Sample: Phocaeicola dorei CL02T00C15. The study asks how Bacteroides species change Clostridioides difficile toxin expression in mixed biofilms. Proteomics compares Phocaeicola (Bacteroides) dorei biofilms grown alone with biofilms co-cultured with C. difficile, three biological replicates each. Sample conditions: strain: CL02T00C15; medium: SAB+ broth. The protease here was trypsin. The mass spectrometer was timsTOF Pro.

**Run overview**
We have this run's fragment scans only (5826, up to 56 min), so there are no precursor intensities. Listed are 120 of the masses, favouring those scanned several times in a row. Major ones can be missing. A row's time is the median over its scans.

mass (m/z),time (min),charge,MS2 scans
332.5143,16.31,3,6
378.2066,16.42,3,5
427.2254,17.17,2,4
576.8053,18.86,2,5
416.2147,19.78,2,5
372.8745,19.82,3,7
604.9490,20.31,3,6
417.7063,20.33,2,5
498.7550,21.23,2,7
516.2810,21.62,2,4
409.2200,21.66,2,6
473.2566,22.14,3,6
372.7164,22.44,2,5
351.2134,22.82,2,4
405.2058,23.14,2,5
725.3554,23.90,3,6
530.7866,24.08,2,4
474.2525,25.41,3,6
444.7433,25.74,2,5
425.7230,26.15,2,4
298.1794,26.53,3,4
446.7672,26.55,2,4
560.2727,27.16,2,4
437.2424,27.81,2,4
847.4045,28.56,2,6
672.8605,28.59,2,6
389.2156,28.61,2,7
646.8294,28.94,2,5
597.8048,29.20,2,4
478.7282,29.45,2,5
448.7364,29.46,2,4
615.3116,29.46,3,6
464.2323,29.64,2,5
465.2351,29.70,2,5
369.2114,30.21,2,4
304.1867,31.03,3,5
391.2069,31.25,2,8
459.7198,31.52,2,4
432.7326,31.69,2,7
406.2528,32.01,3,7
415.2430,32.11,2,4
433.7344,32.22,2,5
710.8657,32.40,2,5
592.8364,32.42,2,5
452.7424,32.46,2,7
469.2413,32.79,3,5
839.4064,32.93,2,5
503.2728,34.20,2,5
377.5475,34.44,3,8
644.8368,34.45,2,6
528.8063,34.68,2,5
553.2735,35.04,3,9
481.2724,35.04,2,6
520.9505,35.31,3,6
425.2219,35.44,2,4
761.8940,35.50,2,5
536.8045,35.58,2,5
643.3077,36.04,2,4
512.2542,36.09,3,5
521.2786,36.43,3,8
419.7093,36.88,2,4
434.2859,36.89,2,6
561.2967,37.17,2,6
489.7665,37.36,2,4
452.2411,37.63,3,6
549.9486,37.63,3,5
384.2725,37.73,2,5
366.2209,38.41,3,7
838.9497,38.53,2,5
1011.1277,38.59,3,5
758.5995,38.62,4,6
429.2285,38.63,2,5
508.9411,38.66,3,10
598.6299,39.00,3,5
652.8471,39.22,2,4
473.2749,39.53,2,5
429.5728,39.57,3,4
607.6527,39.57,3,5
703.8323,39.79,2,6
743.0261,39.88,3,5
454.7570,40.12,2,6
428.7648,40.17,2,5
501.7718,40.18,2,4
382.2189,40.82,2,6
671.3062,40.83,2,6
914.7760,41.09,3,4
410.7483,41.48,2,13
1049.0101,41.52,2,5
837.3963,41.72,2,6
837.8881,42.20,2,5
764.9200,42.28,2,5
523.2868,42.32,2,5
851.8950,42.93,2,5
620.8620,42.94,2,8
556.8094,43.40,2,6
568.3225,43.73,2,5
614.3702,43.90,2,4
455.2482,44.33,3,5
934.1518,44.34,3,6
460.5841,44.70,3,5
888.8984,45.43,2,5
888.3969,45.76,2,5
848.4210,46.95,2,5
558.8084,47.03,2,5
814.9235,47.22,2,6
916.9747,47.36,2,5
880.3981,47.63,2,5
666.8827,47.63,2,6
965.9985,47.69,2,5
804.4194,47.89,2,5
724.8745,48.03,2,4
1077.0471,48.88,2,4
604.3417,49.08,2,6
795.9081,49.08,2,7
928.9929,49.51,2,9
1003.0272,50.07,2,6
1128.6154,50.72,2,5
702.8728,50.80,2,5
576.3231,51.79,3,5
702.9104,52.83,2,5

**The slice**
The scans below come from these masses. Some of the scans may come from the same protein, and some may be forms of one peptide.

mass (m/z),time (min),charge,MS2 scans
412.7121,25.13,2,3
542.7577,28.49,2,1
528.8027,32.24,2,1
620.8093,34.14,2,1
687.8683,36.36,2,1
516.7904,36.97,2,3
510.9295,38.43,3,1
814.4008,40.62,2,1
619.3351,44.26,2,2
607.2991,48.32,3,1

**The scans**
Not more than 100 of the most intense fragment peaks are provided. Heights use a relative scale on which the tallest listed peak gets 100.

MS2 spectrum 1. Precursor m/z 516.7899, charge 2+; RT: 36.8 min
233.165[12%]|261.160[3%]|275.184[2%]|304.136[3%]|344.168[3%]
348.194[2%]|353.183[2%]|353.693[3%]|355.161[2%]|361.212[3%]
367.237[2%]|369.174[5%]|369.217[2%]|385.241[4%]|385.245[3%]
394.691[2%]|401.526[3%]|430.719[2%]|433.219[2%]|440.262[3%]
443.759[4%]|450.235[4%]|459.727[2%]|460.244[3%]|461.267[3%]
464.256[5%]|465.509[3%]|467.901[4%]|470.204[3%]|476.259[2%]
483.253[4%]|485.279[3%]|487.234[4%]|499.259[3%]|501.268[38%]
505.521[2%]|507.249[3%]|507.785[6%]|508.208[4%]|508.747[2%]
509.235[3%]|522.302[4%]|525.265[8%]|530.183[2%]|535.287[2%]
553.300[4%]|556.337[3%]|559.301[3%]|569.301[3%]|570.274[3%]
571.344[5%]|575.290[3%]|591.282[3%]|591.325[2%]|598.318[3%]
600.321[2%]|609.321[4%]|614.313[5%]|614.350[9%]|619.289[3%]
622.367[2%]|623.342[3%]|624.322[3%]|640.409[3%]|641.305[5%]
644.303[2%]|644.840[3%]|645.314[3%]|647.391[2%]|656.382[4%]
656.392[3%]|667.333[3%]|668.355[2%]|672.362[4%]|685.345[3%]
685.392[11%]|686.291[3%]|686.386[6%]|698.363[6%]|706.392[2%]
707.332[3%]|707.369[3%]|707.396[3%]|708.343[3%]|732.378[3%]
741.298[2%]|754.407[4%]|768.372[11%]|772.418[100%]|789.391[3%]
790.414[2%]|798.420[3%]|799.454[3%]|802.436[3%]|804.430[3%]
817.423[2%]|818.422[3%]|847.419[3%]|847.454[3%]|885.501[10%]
Marked peaks: 501.268 [y5] | 614.350 [y6] | 685.392 [y7] | 772.418 [y8] | 885.501 [y9] | 261.160 [b2] | 348.194 [b3] | 483.253 [y5-H2O] | 668.355 [y7-NH3] | 754.407 [y8-H2O] | 233.165 [a2] | 507.785 [precursor-H2O++] | 355.161 [internal-PEGA] | 385.245 [internal-LSAL]
Candidate peptides: {"FLSALPEGAK": "99%"}
Protein: Nucleotidyltransferase (CE91St7_04950, A0A076ITC6)

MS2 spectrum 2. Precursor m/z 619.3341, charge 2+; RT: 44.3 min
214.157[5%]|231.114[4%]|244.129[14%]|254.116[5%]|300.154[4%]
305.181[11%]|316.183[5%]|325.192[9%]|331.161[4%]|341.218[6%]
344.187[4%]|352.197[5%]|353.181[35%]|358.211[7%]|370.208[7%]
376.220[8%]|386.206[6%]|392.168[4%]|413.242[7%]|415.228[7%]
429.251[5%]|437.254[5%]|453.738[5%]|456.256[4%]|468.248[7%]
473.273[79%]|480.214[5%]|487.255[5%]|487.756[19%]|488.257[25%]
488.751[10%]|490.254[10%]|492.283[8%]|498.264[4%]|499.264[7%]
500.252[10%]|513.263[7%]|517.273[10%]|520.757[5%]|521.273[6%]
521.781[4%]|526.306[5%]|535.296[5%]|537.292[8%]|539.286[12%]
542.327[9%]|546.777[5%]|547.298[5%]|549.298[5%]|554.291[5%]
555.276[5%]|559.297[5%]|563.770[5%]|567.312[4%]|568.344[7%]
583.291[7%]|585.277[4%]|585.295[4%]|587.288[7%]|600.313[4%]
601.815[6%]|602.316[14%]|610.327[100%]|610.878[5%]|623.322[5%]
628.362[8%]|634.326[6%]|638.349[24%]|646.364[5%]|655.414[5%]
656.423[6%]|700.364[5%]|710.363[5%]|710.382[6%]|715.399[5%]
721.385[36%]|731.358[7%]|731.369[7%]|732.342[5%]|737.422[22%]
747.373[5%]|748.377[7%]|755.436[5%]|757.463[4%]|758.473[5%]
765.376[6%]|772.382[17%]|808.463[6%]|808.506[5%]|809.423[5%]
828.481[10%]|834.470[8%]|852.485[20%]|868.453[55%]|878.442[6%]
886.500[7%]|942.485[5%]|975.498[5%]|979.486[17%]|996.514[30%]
Marked peaks: 305.181 [y3] | 376.220 [y4] | 473.273 [y5] | 721.385 [y7] | 868.453 [y8] | 996.514 [y9] | 370.208 [b3] | 517.273 [b4] | 358.211 [y4-H2O] | 979.486 [y9-NH3] | 352.197 [b3-H2O] | 353.181 [b3-NH3] | 499.264 [b4-H2O] | 500.252 [b4-NH3] | 600.313 [b5-H2O] | 747.373 [b6-H2O] | 214.157 [a2] | 610.327 [precursor-H2O++]
Candidate peptides: {"QLQFTFPAGTK": "99%"}
Protein: Fimbrillin family protein (F2Y51_11580, A0A4Q5I0Q9)

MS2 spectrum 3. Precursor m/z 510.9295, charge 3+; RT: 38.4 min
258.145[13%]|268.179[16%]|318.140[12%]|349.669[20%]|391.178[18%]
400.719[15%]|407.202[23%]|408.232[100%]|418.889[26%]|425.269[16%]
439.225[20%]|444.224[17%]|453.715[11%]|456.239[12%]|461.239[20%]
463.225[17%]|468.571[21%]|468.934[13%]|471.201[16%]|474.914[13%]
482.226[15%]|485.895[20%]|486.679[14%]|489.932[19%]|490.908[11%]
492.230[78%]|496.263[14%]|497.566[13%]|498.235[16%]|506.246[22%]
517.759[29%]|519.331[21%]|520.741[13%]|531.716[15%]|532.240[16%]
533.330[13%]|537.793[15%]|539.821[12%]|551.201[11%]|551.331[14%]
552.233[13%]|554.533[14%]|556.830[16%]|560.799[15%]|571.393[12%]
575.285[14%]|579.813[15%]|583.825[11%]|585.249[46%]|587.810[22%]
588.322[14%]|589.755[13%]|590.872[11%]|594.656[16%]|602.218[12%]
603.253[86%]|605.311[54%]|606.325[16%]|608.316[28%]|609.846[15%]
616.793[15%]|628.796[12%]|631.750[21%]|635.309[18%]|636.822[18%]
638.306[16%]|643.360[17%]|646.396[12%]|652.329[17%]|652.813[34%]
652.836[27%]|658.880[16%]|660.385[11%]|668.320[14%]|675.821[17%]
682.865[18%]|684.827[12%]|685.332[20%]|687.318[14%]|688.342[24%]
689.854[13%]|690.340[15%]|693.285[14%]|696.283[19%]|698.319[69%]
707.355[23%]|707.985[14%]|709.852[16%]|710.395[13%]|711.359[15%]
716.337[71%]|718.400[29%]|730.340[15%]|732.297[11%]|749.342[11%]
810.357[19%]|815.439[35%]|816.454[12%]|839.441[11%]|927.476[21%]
Marked peaks: 391.178 [y3] | 492.230 [y4] | 605.311 [y5] | 718.400 [y6] | 815.439 [y7] | 408.232 [y7++] | 603.253 [b6] | 716.337 [b7] | 407.202 [b8++] | 652.836 [y12-H2O++] | 585.249 [b6-H2O] | 698.319 [b7-H2O] | 349.669 [b7-H2O++] | 688.342 [a7]
Candidate peptides: {"AHYGSSLPILTEDK": "90%"}
Protein: RagB/SusD family nutrient uptake outer membrane protein (QNN11_18555, A0AA95HK80)

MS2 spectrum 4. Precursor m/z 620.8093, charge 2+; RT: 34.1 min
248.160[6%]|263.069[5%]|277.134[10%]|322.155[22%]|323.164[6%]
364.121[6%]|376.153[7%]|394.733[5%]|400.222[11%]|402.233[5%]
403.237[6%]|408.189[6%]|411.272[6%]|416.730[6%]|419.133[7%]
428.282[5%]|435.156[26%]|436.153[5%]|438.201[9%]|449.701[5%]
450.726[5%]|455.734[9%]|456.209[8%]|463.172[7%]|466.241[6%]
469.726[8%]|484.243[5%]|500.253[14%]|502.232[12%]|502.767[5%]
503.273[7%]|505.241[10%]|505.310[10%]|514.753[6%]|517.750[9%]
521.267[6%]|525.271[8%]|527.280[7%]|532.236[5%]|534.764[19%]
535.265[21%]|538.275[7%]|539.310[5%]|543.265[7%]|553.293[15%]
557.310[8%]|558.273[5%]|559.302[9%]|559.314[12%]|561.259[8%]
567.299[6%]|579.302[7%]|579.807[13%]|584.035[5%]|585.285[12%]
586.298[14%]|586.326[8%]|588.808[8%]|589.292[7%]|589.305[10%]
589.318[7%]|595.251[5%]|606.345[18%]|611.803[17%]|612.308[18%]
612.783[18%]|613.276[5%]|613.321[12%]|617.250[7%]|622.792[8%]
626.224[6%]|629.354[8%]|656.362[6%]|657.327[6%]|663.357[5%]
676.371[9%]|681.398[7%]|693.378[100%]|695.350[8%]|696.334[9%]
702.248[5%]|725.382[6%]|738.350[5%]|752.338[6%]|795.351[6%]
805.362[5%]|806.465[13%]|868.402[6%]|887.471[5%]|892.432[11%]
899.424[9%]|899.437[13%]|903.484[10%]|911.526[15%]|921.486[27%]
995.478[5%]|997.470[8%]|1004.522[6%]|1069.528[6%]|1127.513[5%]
Marked peaks: 248.160 [y2] | 606.345 [y6] | 693.378 [y7] | 806.465 [y8] | 921.486 [y9] | 534.764 [y10++] | 585.285 [y11++] | 435.156 [b4] | 589.318 [y6-NH3] | 394.733 [y8-H2O++] | 903.484 [y9-H2O] | 1004.522 [y10-CH4SO] | 502.767 [y10-CH4SO++] | 553.293 [y11-CH4SO++] | 484.243 [b5-CH4SO] | 588.808 [precursor-CH4SO++] | 611.803 [precursor-H2O++] | 376.153 [internal-M[Oxidation]DI] | 535.265 [y10++ 13C] | 589.305 [precursor-CH4SO++ 13C] | 612.308 [precursor-H2O++ 13C]
Candidate peptides: {"ATM[Oxidation]DISTGSLTK": "99%"}
Protein: Fimbrillin family protein (F2Y51_11580, A0A4Q5I0Q9)

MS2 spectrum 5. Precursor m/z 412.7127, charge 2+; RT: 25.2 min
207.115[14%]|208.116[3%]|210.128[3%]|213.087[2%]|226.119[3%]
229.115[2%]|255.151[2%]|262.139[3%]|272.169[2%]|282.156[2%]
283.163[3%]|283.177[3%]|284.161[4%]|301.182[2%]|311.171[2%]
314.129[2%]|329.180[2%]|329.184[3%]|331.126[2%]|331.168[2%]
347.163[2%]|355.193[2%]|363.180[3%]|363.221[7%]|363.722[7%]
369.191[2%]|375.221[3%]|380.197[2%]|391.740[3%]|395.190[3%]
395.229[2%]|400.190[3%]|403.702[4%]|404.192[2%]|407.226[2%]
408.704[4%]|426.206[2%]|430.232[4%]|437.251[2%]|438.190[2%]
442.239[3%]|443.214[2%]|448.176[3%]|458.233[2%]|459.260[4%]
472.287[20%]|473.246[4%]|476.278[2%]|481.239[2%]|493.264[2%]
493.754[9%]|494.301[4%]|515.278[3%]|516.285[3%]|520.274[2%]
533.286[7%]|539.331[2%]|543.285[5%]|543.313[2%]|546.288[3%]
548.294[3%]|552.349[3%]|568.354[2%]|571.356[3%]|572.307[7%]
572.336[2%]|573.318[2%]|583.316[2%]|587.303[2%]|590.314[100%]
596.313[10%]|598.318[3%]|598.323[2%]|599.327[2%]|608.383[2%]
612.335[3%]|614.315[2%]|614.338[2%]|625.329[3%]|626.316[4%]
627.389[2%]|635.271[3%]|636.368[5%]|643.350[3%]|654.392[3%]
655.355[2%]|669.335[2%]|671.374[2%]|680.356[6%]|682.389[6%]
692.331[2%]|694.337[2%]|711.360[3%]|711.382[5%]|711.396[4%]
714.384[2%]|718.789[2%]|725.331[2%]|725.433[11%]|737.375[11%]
Marked peaks: 262.139 [y2] | 375.221 [y3] | 476.278 [y4] | 533.286 [y5] | 590.314 [y6] | 737.375 [y7] | 369.191 [y7++] | 515.278 [y5-H2O] | 572.307 [y6-H2O] | 207.115 [a2] | 403.702 [precursor-H2O++] | 404.192 [precursor-NH3++] | 329.180 [internal-GGTI]
Candidate peptides: {"SFGGTIDK": "99%"}
Protein: Efflux RND transporter periplasmic adaptor subunit (RVH45_15715, A0AAE4LVJ3)

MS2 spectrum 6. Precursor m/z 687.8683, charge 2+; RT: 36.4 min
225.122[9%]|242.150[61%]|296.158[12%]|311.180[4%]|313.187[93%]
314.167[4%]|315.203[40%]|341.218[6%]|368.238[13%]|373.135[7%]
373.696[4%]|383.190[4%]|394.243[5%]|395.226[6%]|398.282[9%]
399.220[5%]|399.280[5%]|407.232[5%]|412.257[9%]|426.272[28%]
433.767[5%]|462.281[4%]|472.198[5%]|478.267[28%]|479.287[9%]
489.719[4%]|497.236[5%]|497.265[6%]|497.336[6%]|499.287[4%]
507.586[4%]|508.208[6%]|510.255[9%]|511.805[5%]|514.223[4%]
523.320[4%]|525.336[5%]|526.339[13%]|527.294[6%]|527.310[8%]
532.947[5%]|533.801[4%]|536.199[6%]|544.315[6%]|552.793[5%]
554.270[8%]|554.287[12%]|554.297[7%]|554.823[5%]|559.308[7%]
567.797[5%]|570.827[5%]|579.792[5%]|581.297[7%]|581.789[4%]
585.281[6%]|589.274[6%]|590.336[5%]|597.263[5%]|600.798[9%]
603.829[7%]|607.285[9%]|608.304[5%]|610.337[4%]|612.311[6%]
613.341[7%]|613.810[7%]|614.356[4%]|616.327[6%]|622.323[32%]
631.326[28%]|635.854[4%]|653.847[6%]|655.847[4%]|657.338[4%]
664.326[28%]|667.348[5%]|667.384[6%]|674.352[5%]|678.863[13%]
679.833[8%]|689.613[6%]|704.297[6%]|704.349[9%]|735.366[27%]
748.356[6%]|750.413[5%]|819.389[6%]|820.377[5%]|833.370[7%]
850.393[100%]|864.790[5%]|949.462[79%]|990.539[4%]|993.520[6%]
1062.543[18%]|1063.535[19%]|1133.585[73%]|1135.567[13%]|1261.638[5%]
Marked peaks: 315.203 [y3] | 478.267 [y4] | 664.326 [y6] | 735.366 [y7] | 850.393 [y8] | 949.462 [y9] | 1062.543 [y10] | 1133.585 [y11] | 1261.638 [y12] | 631.326 [y12++] | 242.150 [b2] | 313.187 [b3] | 426.272 [b4] | 525.336 [b5] | 833.370 [y8-NH3] | 622.323 [y12-H2O++] | 225.122 [b2-NH3] | 296.158 [b3-NH3] | 750.413 [b8-H2O] | 678.863 [precursor-H2O++] | 373.135 [internal-DAGE] | 399.220 [internal-ALVD] | 412.257 [internal-QALV]
Candidate peptides: {"IQALVDAGEYPAK": "99%"}
Protein: Nucleotidyltransferase (CE91St7_04950, A0A076ITC6)

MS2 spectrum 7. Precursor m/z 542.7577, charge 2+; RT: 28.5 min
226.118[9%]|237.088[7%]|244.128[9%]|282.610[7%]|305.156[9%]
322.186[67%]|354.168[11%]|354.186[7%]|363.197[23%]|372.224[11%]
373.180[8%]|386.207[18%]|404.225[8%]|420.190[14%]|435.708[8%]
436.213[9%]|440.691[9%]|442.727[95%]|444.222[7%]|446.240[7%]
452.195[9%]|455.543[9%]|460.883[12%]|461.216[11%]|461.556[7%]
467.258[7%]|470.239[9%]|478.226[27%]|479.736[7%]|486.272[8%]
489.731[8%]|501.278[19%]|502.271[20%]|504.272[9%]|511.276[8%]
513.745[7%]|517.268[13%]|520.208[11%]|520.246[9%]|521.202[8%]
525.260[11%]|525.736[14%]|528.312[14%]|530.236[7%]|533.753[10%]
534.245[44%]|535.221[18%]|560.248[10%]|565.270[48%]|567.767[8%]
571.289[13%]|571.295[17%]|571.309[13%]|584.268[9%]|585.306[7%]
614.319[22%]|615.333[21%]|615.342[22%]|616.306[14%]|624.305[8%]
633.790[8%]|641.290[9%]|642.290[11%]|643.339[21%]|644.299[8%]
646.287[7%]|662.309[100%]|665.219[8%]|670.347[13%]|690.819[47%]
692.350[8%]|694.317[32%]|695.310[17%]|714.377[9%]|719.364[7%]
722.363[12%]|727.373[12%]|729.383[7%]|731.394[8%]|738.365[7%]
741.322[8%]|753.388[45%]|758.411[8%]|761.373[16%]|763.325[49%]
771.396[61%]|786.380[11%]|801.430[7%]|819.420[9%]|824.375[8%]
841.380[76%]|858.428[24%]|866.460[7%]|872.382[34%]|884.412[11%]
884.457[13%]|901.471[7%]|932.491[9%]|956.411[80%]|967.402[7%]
Marked peaks: 322.186 [y2] | 565.270 [y4] | 694.317 [y5] | 841.380 [y6] | 956.411 [y7] | 244.128 [b2] | 520.246 [b4] | 763.325 [b6] | 305.156 [y2-NH3] | 420.190 [y3-NH3] | 226.118 [b2-H2O] | 373.180 [b3-H2O] | 363.197 [a3] | 533.753 [precursor-H2O++] | 534.245 [precursor-NH3++]
Candidate peptides: {"KDFEQDFR": "99%"}
Protein: Nucleotidyltransferase (CE91St7_04950, A0A076ITC6)

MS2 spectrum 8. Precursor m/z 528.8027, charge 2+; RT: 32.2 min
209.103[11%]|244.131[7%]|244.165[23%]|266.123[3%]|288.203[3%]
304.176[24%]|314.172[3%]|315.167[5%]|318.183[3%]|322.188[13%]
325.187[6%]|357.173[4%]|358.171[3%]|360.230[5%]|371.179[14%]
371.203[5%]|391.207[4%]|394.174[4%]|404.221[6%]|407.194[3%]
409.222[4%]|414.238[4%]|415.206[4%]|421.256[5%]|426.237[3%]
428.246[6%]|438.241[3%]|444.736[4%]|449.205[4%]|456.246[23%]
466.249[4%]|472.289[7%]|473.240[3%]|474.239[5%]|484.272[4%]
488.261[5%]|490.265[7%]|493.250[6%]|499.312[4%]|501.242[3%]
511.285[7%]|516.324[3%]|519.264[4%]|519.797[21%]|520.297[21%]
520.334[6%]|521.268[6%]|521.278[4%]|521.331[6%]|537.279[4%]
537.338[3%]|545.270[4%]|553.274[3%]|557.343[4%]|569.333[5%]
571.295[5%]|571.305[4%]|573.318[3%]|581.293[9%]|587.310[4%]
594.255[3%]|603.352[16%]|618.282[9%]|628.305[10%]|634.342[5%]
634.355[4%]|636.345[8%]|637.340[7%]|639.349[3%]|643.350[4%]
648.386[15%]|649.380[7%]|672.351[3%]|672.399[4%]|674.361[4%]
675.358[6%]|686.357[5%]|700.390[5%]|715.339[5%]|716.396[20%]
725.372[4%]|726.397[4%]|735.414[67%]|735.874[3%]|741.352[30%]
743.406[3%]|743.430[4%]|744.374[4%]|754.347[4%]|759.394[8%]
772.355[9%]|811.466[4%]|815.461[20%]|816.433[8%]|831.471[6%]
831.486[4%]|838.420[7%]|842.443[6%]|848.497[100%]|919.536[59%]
Marked peaks: 421.256 [y3] | 648.386 [y5] | 848.497 [y7] | 919.536 [y8] | 209.103 [b2] | 322.188 [b3] | 409.222 [b4] | 537.279 [b5] | 636.345 [b6] | 735.414 [b7] | 831.471 [y7-NH3] | 304.176 [b3-H2O] | 391.207 [b4-H2O] | 519.264 [b5-H2O] | 519.797 [precursor-H2O++] | 315.167 [internal-SQV] | 414.238 [internal-SQVV] | 520.297 [precursor-H2O++ 13C]
Candidate peptides: {"HALSQVVFR": "99%"}
Protein: Fimbrillin family protein (F2Y51_11580, A0A4Q5I0Q9)

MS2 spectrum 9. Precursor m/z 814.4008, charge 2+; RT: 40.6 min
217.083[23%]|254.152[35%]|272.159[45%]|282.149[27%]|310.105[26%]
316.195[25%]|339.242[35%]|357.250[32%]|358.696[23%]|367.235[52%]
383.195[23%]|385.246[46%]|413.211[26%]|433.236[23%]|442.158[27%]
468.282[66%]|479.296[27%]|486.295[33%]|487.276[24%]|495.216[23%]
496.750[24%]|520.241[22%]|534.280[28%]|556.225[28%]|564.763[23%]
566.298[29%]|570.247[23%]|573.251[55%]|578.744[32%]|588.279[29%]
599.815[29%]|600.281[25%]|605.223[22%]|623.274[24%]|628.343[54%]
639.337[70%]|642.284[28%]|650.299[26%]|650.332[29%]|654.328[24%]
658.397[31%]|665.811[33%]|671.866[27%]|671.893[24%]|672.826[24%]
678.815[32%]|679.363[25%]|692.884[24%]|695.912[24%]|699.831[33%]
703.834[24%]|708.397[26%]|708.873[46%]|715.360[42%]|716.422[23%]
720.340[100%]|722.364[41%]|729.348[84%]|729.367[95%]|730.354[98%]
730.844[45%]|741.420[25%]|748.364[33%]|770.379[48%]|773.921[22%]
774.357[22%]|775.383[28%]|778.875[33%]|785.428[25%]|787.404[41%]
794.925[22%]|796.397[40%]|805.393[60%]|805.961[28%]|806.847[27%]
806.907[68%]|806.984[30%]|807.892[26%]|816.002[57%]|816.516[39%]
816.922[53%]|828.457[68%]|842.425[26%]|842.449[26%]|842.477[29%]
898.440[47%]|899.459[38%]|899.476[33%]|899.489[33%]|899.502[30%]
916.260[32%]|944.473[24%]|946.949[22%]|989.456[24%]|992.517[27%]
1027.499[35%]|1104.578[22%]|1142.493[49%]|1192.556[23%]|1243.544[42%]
Marked peaks: 639.337 [y5] | 770.379 [y6] | 898.440 [y7] | 1142.493 [y9] | 1243.544 [y10] | 678.815 [y11++] | 729.348 [y12++] | 778.875 [y13++] | 272.159 [b3] | 385.246 [b4] | 486.295 [b5] | 730.354 [b7] | 989.456 [b9] | 720.340 [y12-H2O++] | 254.152 [b3-H2O] | 367.235 [b4-H2O] | 468.282 [b5-H2O] | 357.250 [a4] | 805.393 [precursor-H2O++]
Candidate peptides: {"AVTLTDEQMTEYVK": "99%"}
Protein: M48 family metallopeptidase (FSA04_16015, A0A5C6KVD3)

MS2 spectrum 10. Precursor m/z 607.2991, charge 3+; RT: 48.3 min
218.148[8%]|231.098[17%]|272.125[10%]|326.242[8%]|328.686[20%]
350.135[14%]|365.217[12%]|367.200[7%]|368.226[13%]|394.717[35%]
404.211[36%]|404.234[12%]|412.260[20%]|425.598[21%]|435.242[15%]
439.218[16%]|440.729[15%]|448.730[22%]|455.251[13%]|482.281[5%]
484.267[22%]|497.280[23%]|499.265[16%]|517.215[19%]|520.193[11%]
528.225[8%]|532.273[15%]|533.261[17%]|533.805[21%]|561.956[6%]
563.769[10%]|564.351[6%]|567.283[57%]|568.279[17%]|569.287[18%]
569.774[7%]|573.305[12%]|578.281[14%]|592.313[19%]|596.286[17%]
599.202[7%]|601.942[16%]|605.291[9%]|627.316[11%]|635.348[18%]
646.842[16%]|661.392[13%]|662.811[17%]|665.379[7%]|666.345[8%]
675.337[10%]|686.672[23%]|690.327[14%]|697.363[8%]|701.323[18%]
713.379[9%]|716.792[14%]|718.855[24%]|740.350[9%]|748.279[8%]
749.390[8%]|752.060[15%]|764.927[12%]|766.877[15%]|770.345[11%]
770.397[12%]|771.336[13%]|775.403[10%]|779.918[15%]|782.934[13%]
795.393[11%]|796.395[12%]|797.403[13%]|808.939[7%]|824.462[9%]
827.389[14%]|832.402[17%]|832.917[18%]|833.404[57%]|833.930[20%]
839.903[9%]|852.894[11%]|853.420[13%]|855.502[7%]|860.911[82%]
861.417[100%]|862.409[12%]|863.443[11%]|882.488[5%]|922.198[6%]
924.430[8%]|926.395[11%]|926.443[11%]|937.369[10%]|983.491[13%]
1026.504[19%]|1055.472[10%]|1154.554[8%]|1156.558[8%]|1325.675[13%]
Marked peaks: 218.148 [y2] | 404.211 [y4] | 567.283 [y5] | 666.345 [y6] | 795.393 [y7] | 924.430 [y8] | 832.402 [y14++] | 860.911 [y15++] | 272.125 [b3] | 635.348 [b6] | 749.390 [b7] | 448.730 [b8++] | 1154.554 [b10] | 627.316 [b11++] | 367.200 [b4-H2O] | 861.417 [y15++ 13C]
Candidate peptides: {"VGDILHNFEEVYGEAK": "99%"}
Protein: Adenylosuccinate synthetase (purA, A0A076J5F3)

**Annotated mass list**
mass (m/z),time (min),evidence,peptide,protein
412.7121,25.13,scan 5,SFGGTIDK,Efflux RND transporter periplasmic adaptor subunit (A0AAE4LVJ3)
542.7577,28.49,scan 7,KDFEQDFR,Nucleotidyltransferase (A0A076ITC6)
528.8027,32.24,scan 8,HALSQVVFR,Fimbrillin family protein (A0A4Q5I0Q9)
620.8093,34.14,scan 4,ATM[Oxidation]DISTGSLTK,Fimbrillin family protein (A0A4Q5I0Q9)
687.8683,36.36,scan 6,IQALVDAGEYPAK,Nucleotidyltransferase (A0A076ITC6)
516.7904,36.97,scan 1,FLSALPEGAK,Nucleotidyltransferase (A0A076ITC6)
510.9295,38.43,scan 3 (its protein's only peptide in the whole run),AHYGSSLPILTEDK,RagB/SusD family nutrient uptake outer membrane protein (A0AA95HK80) (rests on one peptide)
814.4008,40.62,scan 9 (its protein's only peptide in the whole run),AVTLTDEQMTEYVK,M48 family metallopeptidase (A0A5C6KVD3) (rests on one peptide)
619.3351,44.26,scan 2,QLQFTFPAGTK,Fimbrillin family protein (A0A4Q5I0Q9)
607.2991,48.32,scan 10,VGDILHNFEEVYGEAK,purA

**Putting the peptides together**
- Scans 1, 6 and 7: 3 peptides of Nucleotidyltransferase (CE91St7_04950, A0A076ITC6). These scans cover residues 54-61, 135-144 and 289-301 of its 303 residues.
- Scans 2, 4 and 8: 3 peptides of Fimbrillin family protein (F2Y51_11580, A0A4Q5I0Q9). These scans cover residues 151-159, 190-201 and 247-257 of its 304 residues.